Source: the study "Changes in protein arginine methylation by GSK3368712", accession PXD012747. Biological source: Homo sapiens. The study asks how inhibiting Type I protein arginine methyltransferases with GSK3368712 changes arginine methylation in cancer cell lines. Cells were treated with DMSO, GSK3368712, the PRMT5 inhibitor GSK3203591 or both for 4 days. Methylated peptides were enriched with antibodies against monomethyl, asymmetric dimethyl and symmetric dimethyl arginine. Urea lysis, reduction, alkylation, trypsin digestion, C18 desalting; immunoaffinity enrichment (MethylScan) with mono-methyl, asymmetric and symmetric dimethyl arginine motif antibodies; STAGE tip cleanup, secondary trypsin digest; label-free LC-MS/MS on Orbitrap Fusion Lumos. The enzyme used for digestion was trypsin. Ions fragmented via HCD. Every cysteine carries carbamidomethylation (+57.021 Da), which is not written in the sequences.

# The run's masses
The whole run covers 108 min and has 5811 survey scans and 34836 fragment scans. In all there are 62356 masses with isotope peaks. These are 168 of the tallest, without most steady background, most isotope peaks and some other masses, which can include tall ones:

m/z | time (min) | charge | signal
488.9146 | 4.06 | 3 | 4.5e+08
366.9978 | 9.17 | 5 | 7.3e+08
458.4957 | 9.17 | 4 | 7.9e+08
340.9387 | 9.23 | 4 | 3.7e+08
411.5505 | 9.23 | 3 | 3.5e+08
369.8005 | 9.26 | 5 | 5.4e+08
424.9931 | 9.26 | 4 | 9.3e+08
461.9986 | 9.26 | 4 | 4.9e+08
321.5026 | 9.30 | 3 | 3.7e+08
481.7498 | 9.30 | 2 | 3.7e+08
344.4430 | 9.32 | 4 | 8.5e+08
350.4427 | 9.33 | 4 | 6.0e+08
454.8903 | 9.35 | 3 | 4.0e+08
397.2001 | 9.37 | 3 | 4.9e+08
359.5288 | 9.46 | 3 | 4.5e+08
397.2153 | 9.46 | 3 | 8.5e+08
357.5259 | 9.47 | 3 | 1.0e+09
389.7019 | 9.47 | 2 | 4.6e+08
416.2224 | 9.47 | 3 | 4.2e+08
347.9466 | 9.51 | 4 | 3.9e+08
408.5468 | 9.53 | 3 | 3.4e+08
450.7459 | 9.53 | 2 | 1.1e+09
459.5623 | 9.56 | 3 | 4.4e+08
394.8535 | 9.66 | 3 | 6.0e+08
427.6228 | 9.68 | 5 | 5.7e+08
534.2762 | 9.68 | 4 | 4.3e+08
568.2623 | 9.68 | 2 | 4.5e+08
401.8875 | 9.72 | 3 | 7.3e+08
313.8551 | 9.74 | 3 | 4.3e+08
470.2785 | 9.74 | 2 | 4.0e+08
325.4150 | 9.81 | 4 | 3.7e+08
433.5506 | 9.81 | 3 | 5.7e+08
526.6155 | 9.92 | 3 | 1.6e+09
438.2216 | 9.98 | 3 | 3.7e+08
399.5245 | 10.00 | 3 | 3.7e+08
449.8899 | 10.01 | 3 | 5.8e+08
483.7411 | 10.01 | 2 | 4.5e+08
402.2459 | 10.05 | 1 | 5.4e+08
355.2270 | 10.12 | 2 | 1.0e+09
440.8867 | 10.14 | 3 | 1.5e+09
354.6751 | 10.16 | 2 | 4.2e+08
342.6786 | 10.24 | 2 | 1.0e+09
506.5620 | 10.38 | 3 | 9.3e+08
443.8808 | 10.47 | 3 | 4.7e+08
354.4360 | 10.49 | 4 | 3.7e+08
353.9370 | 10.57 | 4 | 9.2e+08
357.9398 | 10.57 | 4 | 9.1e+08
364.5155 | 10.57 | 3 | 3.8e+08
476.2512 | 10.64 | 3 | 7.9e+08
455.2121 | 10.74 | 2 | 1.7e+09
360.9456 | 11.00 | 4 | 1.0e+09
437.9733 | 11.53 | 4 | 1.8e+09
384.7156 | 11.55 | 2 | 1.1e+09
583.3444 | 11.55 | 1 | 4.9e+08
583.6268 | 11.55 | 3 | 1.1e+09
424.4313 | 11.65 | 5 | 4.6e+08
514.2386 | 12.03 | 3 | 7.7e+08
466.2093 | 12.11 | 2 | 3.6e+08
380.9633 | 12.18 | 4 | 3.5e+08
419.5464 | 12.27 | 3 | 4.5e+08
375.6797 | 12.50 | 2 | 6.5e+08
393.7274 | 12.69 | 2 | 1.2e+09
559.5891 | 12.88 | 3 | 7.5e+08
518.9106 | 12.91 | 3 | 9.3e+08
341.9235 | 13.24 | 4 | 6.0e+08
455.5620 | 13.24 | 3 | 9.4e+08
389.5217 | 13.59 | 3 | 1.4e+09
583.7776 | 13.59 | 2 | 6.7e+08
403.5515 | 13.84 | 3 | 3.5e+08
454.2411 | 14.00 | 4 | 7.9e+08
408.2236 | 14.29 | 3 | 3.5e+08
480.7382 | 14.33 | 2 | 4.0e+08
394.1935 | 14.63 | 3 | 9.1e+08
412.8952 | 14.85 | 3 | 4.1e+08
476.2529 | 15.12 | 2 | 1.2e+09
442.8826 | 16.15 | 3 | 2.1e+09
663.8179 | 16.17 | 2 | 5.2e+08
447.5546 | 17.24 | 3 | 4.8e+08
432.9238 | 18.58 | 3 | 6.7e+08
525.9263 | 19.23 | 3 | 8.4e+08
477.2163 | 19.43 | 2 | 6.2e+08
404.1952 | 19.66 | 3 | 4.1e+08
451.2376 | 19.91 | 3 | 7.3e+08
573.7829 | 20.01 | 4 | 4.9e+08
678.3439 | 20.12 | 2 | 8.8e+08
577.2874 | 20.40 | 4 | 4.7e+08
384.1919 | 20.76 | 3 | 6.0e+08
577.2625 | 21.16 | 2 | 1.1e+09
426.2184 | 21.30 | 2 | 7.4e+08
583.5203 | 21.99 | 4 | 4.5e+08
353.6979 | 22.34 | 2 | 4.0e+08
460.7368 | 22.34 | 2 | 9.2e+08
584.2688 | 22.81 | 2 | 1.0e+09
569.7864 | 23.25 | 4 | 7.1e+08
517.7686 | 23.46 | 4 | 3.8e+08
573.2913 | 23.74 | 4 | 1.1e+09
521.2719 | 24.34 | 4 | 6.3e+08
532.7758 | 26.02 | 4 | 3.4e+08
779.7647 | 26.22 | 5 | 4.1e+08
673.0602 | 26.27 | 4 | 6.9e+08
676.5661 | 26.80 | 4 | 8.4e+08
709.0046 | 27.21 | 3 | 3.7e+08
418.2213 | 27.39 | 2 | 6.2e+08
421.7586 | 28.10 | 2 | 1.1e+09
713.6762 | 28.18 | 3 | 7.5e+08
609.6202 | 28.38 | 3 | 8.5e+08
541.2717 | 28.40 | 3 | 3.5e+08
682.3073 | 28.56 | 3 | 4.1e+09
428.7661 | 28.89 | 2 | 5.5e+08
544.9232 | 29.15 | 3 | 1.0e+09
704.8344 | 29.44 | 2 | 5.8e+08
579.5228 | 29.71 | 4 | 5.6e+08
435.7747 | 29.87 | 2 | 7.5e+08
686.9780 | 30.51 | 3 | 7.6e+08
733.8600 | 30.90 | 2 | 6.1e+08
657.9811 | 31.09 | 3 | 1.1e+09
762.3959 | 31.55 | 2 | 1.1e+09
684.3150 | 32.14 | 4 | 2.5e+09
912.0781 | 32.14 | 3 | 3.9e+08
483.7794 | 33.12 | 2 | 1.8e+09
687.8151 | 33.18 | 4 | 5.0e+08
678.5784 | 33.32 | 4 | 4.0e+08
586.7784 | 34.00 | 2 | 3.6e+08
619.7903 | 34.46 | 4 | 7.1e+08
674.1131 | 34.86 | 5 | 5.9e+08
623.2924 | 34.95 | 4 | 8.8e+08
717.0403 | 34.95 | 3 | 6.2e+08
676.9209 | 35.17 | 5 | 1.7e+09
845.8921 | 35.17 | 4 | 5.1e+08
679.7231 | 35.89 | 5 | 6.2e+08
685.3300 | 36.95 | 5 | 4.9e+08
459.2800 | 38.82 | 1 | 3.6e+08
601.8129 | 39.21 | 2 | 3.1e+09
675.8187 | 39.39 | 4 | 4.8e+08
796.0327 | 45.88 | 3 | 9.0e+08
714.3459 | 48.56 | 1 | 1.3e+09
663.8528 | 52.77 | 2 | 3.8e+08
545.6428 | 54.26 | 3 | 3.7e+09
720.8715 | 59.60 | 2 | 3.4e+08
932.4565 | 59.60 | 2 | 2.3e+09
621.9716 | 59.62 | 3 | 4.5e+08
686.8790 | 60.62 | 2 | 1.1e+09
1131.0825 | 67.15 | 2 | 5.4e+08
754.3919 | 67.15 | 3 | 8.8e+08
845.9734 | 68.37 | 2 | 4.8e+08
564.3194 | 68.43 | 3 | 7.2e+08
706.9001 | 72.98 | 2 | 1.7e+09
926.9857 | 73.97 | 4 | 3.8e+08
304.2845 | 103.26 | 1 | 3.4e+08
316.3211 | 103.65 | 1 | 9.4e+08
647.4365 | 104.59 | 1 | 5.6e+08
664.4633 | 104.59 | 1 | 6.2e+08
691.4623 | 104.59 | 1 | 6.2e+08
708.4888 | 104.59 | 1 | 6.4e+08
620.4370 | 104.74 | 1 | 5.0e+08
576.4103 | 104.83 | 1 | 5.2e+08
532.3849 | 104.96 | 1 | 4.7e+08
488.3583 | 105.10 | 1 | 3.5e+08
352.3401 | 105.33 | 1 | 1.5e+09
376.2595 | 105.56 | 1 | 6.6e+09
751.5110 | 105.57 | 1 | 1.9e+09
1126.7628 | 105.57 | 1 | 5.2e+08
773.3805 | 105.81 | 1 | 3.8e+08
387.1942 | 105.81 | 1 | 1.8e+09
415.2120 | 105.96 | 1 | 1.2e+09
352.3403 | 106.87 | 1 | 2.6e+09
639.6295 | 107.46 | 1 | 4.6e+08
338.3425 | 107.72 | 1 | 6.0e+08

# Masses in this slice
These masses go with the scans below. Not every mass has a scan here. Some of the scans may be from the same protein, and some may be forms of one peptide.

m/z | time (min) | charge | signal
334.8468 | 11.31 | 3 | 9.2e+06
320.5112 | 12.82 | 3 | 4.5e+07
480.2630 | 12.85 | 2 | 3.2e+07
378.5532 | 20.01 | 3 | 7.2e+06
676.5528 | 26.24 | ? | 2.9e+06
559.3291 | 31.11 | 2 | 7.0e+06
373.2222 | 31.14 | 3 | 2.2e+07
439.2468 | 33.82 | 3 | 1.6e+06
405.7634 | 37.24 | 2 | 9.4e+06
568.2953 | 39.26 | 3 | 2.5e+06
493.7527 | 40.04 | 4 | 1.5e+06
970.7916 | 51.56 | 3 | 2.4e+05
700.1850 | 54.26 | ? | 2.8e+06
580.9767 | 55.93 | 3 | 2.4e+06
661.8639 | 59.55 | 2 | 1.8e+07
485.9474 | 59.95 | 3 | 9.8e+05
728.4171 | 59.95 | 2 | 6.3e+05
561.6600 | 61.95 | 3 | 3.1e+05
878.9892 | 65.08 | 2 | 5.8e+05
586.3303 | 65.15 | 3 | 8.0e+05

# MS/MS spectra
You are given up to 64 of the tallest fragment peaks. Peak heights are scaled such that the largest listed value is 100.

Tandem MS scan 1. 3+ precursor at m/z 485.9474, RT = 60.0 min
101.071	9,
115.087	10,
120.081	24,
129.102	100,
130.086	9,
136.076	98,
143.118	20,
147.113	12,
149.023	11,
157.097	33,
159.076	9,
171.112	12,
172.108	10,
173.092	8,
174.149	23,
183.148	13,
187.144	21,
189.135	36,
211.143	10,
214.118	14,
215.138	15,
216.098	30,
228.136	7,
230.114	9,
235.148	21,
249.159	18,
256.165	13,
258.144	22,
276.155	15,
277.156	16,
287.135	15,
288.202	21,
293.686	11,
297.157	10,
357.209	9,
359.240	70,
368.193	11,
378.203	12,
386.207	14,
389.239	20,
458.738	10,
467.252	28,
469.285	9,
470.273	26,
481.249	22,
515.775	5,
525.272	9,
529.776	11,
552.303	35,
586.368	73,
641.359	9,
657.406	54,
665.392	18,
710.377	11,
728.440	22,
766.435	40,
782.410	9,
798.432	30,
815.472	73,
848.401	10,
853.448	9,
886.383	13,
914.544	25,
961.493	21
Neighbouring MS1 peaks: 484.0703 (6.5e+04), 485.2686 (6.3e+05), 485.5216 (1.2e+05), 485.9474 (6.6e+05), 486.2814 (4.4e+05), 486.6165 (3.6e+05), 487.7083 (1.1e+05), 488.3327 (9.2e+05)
Annotated peaks:
y1: 189.14
y2: 288.20
y3: 359.24
y5: 586.37
y5²⁺: 293.69
y6: 657.41
y7: 728.44
y8: 815.47
y9: 914.54
b2: 157.10
b3: 256.17
b7: 641.36
y1-NH3: 172.11
y4-H2O: 469.29
y4-NH3: 470.27
b6-NH3: 525.27
b8-H2O: 710.38
b9-NH3: 782.41
b10-NH3: 853.45
a2: 129.10
int(AV-CO): 143.12
int(SA): 159.08
int(AV): 171.11
int(TA): 173.09
int(VN): 214.12
int(NT): 216.10
int(VQ): 228.14
int(SAA): 230.11
int(AVS): 258.14
int(NTA): 287.14
imm. Q: 101.07
Possible identities:
* GVVNTAVSAAVQAVR[+14.0157]	99%
From: Spermatid perinuclear RNA-binding protein (STRBP, Q96SI9)

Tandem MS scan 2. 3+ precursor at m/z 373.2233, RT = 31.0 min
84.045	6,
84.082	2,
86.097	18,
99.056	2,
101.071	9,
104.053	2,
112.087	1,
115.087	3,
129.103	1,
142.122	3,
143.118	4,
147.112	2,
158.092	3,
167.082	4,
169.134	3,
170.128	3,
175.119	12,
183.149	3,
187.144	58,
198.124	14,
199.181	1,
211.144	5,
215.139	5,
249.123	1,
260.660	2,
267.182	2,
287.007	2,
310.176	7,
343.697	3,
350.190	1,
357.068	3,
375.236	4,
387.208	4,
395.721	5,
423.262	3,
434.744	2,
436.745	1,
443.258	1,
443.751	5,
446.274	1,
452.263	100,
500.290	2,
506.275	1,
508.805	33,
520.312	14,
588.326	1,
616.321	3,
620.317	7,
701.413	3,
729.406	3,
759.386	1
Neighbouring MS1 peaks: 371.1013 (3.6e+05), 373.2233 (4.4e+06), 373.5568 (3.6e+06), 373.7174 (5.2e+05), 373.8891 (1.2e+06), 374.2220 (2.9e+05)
Annotated peaks:
y1: 175.12
y3: 375.24
y4: 506.28
y6: 620.32
y7²⁺: 395.72
y8²⁺: 452.26
y9²⁺: 508.81
b2: 215.14
y1-NH3: 158.09
y7-NH3²⁺: 387.21
y8-H2O²⁺: 443.26
y8-NH3²⁺: 443.75
y9-NH3²⁺: 500.29
a2: 187.14
imm. L/I: 86.10
imm. M: 104.05
imm. R-NH3: 112.09
Possible identities:
* TLLR[+14.0157]GGMSLR	99%
From: Chromatin target of PRMT1 protein (CHTOP, Q9Y3Y2)

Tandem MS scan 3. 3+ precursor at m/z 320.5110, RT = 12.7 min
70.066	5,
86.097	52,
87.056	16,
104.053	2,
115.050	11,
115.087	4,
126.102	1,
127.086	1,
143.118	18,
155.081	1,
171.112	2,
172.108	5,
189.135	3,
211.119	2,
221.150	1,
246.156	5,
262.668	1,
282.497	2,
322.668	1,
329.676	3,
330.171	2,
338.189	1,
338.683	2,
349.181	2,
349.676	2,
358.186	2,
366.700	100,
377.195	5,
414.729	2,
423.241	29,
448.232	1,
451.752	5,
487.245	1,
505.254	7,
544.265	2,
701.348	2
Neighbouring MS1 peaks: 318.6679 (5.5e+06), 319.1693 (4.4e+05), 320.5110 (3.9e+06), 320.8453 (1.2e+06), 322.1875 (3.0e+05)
Annotated peaks:
y1: 189.14
y2: 246.16
y3: 377.20
y4: 448.23
y5: 505.25
y6²⁺: 338.19
y7²⁺: 366.70
y8²⁺: 423.24
y8³⁺: 282.50
y9²⁺: 451.75
b2: 115.05
y1-NH3: 172.11
y6-NH3²⁺: 329.68
y7-NH3²⁺: 358.19
y8-NH3²⁺: 414.73
a2: 87.06
int(GL-CO): 143.12
int(GL): 171.11
imm. L/I: 86.10
imm. M: 104.05
Possible identities:
* GGLGR[+14.0157]GAMGR[+14.0157]	90%
From: Chromatin target of PRMT1 protein (CHTOP, Q9Y3Y2)

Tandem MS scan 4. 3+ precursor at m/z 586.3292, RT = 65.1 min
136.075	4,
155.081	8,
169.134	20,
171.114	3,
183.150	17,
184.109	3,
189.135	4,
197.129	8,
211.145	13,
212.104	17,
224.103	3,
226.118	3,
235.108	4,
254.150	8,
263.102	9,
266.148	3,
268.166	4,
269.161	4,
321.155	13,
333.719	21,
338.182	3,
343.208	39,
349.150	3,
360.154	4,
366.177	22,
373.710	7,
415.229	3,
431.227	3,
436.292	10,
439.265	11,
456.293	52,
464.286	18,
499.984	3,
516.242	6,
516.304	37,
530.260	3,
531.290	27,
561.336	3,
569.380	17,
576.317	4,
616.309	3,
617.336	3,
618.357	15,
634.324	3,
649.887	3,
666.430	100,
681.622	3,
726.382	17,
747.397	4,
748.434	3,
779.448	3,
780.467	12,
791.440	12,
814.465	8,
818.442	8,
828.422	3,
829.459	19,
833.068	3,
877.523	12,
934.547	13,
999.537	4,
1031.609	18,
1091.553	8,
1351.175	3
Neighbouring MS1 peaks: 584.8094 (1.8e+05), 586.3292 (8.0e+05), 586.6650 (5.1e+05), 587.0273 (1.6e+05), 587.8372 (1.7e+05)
Annotated peaks:
y1: 189.14
y3: 343.21
y4: 456.29
y5: 569.38
y6: 666.43
y6²⁺: 333.72
y7: 780.47
y8: 877.52
y8²⁺: 439.27
y9: 934.55
y10: 1031.61
y10²⁺: 516.30
y13²⁺: 649.89
b2: 263.10
b3: 360.15
b5: 516.24
b7: 726.38
b11: 1091.55
a2: 235.11
int(GP): 155.08
int(PV-CO): 169.13
int(PL-CO): 183.15
int(PN-CO): 184.11
int(PV): 197.13
int(PL): 211.15
int(PN): 212.10
int(PVG): 254.15
int(GPL): 268.17
int(PGPN): 366.18
int(PVGPL): 464.29
int(PVGPLP): 561.34
int(PLPGPN): 576.32
Possible identities:
* FDPVGPLPGPNPILPGR[+14.0157]	99%
From: F-box only protein 7 (FBXO7, Q9Y3I1)

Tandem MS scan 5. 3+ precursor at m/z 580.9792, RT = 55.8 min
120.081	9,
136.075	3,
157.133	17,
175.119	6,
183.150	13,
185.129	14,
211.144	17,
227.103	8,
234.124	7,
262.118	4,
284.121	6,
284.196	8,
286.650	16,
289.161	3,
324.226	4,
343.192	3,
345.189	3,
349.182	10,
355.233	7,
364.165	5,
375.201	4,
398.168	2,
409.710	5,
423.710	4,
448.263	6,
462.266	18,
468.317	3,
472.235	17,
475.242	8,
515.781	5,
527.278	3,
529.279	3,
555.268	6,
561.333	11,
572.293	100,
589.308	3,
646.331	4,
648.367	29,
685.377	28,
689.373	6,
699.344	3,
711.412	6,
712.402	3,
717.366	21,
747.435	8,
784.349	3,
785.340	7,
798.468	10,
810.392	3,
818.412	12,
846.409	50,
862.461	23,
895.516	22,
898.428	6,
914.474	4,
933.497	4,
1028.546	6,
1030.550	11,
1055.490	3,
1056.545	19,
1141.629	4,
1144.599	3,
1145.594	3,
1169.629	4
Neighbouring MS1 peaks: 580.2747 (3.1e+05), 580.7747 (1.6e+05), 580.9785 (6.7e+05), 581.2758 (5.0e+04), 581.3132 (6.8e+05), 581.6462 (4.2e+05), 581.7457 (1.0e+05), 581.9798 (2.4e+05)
Annotated peaks:
y1: 175.12
y2: 289.16
y3: 475.24
y4: 572.29
y4²⁺: 286.65
y5: 685.38
y5²⁺: 343.19
y6: 798.47
y7: 895.52
y7²⁺: 448.26
b5: 589.31
b6: 646.33
b7: 717.37
b8: 846.41
b8²⁺: 423.71
b9²⁺: 472.24
b10: 1056.55
b11: 1169.63
y4-NH3: 555.27
a7: 689.37
a8: 818.41
a10: 1028.55
a11: 1141.63
int(PL-CO): 183.15
int(PL): 211.14
int(EP): 227.10
int(PLL): 324.23
imm. F: 120.08
Possible identities:
* FDR[+14.0157]GVGAEPLLPWNR	99%
From: 5'-3' exoribonuclease 2 (XRN2, Q9H0D6)

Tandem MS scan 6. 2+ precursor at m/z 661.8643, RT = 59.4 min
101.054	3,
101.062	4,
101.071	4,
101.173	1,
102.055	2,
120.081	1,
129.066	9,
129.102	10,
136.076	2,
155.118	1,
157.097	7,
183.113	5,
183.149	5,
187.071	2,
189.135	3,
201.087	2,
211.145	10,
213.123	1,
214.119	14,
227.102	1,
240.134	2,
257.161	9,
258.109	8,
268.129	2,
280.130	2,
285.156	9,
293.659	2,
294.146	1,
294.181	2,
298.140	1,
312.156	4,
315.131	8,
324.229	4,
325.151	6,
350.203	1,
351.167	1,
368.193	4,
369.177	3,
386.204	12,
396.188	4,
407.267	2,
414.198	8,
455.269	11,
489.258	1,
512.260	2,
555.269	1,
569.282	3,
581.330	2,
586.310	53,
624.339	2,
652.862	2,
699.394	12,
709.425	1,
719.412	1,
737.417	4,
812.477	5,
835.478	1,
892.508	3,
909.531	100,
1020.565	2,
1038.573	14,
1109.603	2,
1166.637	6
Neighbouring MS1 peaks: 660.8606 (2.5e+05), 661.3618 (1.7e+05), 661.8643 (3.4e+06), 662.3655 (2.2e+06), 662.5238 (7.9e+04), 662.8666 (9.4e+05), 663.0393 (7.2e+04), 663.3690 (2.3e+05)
Annotated peaks:
y1: 189.14
y3: 489.26
y4: 586.31
y5: 699.39
y6: 812.48
y7: 909.53
y7²⁺: 455.27
y8: 1038.57
y9: 1109.60
y10: 1166.64
b2: 157.10
b3: 214.12
b4: 285.16
b5: 414.20
b7: 624.34
b8: 737.42
y4-NH3: 569.28
y7-NH3: 892.51
b5-H2O: 396.19
b8-H2O: 719.41
a2: 129.10
a4: 257.16
a5: 386.20
a8: 709.43
p-H2O²⁺: 652.86
int(GA-CO): 101.07
int(GA): 129.07
int(PL-CO): 183.15
int(AE): 201.09
int(PL): 211.15
int(EP): 227.10
int(GAE): 258.11
int(AEP-H2O): 280.13
int(AEP): 298.14
int(PLL): 324.23
imm. E: 102.06
Possible identities:
* GVGAEPLLPWNR[+14.0157]	99%
From: 5'-3' exoribonuclease 2 (XRN2, Q9H0D6)

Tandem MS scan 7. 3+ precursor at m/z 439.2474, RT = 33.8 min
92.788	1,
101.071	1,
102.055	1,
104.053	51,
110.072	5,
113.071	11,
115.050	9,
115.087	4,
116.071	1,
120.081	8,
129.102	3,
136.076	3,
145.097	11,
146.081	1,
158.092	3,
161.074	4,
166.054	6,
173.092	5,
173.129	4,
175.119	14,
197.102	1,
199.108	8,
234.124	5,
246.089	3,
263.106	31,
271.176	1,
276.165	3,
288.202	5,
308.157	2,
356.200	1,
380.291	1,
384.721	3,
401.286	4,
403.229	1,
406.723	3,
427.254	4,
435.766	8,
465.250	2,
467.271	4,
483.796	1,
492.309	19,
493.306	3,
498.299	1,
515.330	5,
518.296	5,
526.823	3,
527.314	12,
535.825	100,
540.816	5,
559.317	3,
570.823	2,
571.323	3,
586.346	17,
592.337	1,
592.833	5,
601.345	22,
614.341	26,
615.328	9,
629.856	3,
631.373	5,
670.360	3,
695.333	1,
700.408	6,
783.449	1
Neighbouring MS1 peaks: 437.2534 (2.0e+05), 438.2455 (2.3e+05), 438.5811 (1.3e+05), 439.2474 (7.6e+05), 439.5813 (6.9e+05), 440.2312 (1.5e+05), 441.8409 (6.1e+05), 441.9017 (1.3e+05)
Annotated peaks:
y1: 175.12
y2: 288.20
y3: 401.29
y4: 515.33
y6: 700.41
y7²⁺: 435.77
y8²⁺: 492.31
y9²⁺: 535.83
y10²⁺: 601.35
y11²⁺: 629.86
b2: 115.05
b3: 246.09
y1-NH3: 158.09
y2-NH3: 271.18
y4-NH3: 498.30
y7-NH3²⁺: 427.25
y8-NH3²⁺: 483.80
y9-H2O²⁺: 526.82
y9-NH3²⁺: 527.31
y10-H2O²⁺: 592.34
y10-NH3²⁺: 592.83
imm. Q: 101.07
imm. M: 104.05
Possible identities:
* GGMSLR[+14.0157]GQNLLR	99%
From: Chromatin target of PRMT1 protein (CHTOP, Q9Y3Y2)

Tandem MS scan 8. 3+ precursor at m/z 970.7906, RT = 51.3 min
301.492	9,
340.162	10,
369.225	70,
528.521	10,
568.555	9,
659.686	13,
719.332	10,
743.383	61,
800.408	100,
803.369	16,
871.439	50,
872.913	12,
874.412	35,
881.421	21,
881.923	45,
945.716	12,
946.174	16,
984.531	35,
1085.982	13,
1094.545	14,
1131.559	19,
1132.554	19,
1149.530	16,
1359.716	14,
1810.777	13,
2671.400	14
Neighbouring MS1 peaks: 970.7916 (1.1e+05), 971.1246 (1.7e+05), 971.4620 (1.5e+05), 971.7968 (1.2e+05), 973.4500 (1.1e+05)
Annotated peaks:
y3: 369.23
y7: 743.38
y8: 800.41
y9: 871.44
y10: 984.53
y11: 1131.56
y16²⁺: 881.42
b7: 803.37
b8: 874.41
b10: 1149.53
y16-NH3²⁺: 872.91
int(QPN): 340.16
y11 isotope: 1132.55
Possible identities:
* M[+15.9949]LQTQNAAFQPNQYQM[+15.9949]LAGPGGYPPR	90%
From: 5'-3' exoribonuclease 2 (XRN2, Q9H0D6)

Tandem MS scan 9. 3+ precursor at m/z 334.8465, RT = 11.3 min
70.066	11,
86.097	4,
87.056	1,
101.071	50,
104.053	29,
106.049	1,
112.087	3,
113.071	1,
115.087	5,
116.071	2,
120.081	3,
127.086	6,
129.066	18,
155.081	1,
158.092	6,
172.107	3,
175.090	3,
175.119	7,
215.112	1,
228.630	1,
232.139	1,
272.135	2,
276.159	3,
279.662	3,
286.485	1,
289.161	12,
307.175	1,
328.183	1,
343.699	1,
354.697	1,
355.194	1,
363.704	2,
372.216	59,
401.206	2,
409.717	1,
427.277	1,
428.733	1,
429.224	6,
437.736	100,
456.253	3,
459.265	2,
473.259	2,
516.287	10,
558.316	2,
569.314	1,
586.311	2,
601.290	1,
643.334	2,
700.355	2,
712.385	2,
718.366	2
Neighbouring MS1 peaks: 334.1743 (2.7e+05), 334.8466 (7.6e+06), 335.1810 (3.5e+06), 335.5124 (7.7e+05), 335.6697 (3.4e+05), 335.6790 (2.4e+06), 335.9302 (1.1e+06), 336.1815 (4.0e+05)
Annotated peaks:
y1: 175.12
y2: 232.14
y3: 289.16
y5: 459.27
y6: 516.29
y8²⁺: 372.22
y9²⁺: 437.74
y10²⁺: 473.26
b2: 129.07
b7: 601.29
y1-NH3: 158.09
y2-NH3: 215.11
y3-NH3: 272.14
y8-NH3²⁺: 363.70
y9-NH3²⁺: 429.22
a2: 101.07
imm. L/I: 86.10
imm. M: 104.05
imm. R-NH3: 112.09
Possible identities:
* GAMGR[+14.0157]GGIGGR	99%
From: Chromatin target of PRMT1 protein (CHTOP, Q9Y3Y2)

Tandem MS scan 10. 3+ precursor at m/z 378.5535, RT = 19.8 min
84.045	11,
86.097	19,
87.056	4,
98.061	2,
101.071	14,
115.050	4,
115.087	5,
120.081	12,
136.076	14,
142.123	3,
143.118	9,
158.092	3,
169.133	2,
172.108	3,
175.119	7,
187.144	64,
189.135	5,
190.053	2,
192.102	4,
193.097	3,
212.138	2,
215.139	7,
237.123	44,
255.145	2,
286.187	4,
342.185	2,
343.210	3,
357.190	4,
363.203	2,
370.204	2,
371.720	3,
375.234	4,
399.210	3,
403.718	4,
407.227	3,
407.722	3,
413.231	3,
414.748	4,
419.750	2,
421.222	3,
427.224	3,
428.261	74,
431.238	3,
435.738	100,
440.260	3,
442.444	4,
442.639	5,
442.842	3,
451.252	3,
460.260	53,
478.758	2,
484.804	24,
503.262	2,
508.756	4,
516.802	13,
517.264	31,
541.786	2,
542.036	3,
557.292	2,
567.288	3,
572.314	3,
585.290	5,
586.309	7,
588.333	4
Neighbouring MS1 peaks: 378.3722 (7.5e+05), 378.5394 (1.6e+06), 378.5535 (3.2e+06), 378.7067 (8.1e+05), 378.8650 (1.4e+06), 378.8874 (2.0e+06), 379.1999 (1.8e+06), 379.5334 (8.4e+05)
Relative to scan 2, this peptide measures about 15.99 Da heavier. Shared peaks include that scan's b2, y1 and y3. Moved by the same mass, divided by the ion's charge: that scan's y7²⁺ to 403.72, y8²⁺ to 460.26, y9²⁺ to 516.80.
Annotated peaks:
y1: 175.12
y3: 375.23
y7²⁺: 403.72
y8²⁺: 460.26
y9²⁺: 516.80
b2: 215.14
y1-NH3: 158.09
y6-CH4SO: 572.31
y7-CH4SO²⁺: 371.72
y8-CH4SO²⁺: 428.26
y8-H2O²⁺: 451.25
y9-CH4SO²⁺: 484.80
a2: 187.14
imm. L/I: 86.10
Possible identities:
* TLLR[+14.0157]GGM[+15.9949]SLR	95%
From: Chromatin target of PRMT1 protein (CHTOP, Q9Y3Y2)

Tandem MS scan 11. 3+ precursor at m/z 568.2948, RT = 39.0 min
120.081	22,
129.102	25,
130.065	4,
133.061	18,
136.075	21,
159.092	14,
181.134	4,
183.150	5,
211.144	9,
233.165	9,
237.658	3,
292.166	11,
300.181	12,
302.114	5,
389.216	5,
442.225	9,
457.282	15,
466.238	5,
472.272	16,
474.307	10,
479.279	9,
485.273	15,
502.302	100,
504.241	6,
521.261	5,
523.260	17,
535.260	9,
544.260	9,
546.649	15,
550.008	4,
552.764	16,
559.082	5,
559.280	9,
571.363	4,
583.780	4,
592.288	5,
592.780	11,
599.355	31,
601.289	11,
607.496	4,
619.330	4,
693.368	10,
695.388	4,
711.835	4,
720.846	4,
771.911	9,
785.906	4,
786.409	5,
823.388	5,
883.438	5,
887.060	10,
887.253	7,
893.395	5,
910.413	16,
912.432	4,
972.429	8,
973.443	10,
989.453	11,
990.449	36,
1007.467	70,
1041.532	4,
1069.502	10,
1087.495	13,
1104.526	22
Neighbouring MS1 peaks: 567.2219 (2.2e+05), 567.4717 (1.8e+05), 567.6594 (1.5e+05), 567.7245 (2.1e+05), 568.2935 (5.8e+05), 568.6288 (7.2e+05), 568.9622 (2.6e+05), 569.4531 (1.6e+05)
Annotated peaks:
y1: 133.06
y6: 823.39
y7: 910.41
y8: 1007.47
y8²⁺: 504.24
y9: 1104.53
y9²⁺: 552.76
y10²⁺: 601.29
b2: 292.17
b3: 389.22
b4: 502.30
b5: 599.36
b5²⁺: 300.18
b13²⁺: 785.91
y2-NH3: 302.11
y7-NH3: 893.40
y8-H2O: 989.45
y8-NH3: 990.45
y9-NH3: 1087.50
y10-H2O²⁺: 592.29
y10-NH3²⁺: 592.78
b4-NH3: 485.27
a4: 474.31
a5: 571.36
int(PL-CO): 183.15
int(PL): 211.14
imm. Y: 136.08
imm. W: 159.09
b13²⁺ isotope: 786.41
Possible identities:
* KYPLPPPSGR[+14.0157]YNWN	99%
From: 5'-3' exoribonuclease 2 (XRN2, Q9H0D6)

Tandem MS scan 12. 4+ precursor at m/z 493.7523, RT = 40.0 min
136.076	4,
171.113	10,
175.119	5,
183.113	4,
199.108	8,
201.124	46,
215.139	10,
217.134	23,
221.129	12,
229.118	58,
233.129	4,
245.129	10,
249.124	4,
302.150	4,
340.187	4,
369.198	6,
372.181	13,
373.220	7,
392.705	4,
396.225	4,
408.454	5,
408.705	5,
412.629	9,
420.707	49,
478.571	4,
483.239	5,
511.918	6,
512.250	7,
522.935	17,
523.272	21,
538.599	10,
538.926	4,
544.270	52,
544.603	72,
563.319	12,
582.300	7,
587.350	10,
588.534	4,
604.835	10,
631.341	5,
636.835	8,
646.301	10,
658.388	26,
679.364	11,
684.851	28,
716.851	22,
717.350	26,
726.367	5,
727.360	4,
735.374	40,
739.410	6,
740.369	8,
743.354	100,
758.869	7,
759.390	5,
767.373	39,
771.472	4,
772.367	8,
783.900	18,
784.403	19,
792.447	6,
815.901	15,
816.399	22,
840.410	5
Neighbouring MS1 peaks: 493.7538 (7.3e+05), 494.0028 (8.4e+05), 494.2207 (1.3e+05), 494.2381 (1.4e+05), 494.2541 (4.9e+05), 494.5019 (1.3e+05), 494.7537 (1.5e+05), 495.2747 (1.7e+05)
Annotated peaks:
y1: 175.12
y3: 369.20
y6: 679.36
y6²⁺: 340.19
y7: 792.45
y9²⁺: 563.32
y10²⁺: 636.84
y11²⁺: 716.85
y12²⁺: 767.37
y12³⁺: 511.92
y13²⁺: 815.90
y13³⁺: 544.27
y13⁴⁺: 408.45
b2: 229.12
y10-CH4SO²⁺: 604.84
y11-CH4SO²⁺: 684.85
y12-CH4SO²⁺: 735.37
y12-NH3²⁺: 758.87
y13-CH4SO²⁺: 783.90
a2: 201.12
imm. Y: 136.08
y13⁴⁺ isotope: 408.71
y12³⁺ isotope: 512.25
y13³⁺ isotope: 544.60
y11²⁺ isotope: 717.35
y13-CH4SO²⁺ isotope: 784.40
y13²⁺ isotope: 816.40
Possible identities:
* VELPTCM[+15.9949]YR[+14.0157]LPNVHGR	99%
From: Aminoacyl tRNA synthase complex-interacting multifunctional protein 2 (AIMP2, Q13155)

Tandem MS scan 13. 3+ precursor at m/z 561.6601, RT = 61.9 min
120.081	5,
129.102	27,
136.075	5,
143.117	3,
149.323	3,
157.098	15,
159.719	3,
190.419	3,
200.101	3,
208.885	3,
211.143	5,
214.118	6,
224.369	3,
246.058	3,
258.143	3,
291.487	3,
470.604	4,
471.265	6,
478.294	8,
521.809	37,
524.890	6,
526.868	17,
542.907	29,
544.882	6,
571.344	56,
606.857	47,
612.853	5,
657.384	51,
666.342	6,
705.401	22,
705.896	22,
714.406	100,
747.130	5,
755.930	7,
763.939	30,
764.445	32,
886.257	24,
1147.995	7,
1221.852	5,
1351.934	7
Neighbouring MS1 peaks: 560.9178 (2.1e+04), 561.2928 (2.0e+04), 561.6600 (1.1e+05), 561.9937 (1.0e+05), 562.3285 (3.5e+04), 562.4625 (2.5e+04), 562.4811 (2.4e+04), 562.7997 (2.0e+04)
Annotated peaks:
y9²⁺: 478.29
y10²⁺: 521.81
y11²⁺: 571.34
y12²⁺: 606.86
y13²⁺: 657.38
y14²⁺: 714.41
y15²⁺: 763.94
b2: 157.10
y14-H2O²⁺: 705.40
y14-NH3²⁺: 705.90
a2: 129.10
int(QA): 200.10
int(VN): 214.12
int(AVS): 258.14
y15²⁺ isotope: 764.45
Possible identities:
* GVVNTAVSAAVQAVR[+28.0313]GR	30%
* something unlisted	70%
From: Spermatid perinuclear RNA-binding protein (STRBP, Q96SI9), if the peptide is right

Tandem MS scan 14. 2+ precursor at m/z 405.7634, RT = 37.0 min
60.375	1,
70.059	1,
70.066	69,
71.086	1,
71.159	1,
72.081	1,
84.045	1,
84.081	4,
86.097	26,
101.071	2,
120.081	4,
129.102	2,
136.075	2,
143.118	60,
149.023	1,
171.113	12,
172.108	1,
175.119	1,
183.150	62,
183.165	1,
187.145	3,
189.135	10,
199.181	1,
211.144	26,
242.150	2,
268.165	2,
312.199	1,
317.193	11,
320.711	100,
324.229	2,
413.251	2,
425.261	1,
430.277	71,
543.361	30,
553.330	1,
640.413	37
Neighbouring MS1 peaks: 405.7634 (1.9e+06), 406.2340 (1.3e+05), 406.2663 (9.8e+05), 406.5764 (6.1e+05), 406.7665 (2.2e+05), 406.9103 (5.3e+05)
Annotated peaks:
y1: 189.14
y2: 317.19
y3: 430.28
y4: 543.36
y5: 640.41
y5²⁺: 320.71
b2: 171.11
b3: 268.17
y1-NH3: 172.11
y3-NH3: 413.25
y5-NH3²⁺: 312.20
a2: 143.12
int(LP-CO): 183.15
int(LP): 211.14
int(IQ): 242.15
int(LPI): 324.23
imm. P: 70.07
imm. Q-NH3: 84.05
imm. L/I: 86.10
imm. Q: 101.07
Possible identities:
* GLPIIQR[+14.0157]	85%
* something unlisted	15%
From: Chromatin target of PRMT1 protein (CHTOP, Q9Y3Y2)

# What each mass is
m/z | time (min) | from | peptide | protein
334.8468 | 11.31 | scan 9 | GAMGR[+14.0157]GGIGGR | CHTOP
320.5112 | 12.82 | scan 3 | GGLGR[+14.0157]GAMGR[+14.0157] | CHTOP
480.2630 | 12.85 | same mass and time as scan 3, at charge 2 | GGLGR[+14.0157]GAMGR[+14.0157] | CHTOP
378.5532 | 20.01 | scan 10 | TLLR[+14.0157]GGM[+15.9949]SLR | CHTOP
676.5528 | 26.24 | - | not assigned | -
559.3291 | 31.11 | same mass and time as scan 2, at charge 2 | TLLR[+14.0157]GGMSLR | CHTOP
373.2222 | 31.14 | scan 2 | TLLR[+14.0157]GGMSLR | CHTOP
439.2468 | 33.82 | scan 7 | GGMSLR[+14.0157]GQNLLR | CHTOP
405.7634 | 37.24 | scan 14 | GLPIIQR[+14.0157] | CHTOP
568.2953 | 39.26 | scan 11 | KYPLPPPSGR[+14.0157]YNWN | XRN2
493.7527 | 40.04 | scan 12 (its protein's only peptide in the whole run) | VELPTCM[+15.9949]YR[+14.0157]LPNVHGR | AIMP2 (rests on one peptide)
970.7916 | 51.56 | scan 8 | M[+15.9949]LQTQNAAFQPNQYQM[+15.9949]LAGPGGYPPR | XRN2
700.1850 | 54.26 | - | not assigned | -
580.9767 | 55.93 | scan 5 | FDR[+14.0157]GVGAEPLLPWNR | XRN2
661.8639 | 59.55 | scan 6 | GVGAEPLLPWNR[+14.0157] | XRN2
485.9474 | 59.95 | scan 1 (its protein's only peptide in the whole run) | GVVNTAVSAAVQAVR[+14.0157] | STRBP (rests on one peptide)
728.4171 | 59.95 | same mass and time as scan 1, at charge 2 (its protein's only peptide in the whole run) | GVVNTAVSAAVQAVR[+14.0157] | STRBP (rests on one peptide)
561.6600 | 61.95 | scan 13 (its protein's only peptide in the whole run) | GVVNTAVSAAVQAVR[+28.0313]GR (only a guess) | STRBP, if the peptide is right (rests on one peptide)
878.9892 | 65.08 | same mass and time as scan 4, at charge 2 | FDPVGPLPGPNPILPGR[+14.0157] | FBXO7
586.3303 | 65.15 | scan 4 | FDPVGPLPGPNPILPGR[+14.0157] | FBXO7

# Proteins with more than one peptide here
- Scans 2, 3, 7, 9, 10 and 14: 5 peptides of Chromatin target of PRMT1 protein (CHTOP, Q9Y3Y2). These scans cover residues 104-110, 125-140 and 165-180 of its 248 residues.
- Scans 5, 6, 8 and 11: 4 peptides of 5'-3' exoribonuclease 2 (XRN2, Q9H0D6). These scans cover residues 881-921 and 937-950 of its 950 residues.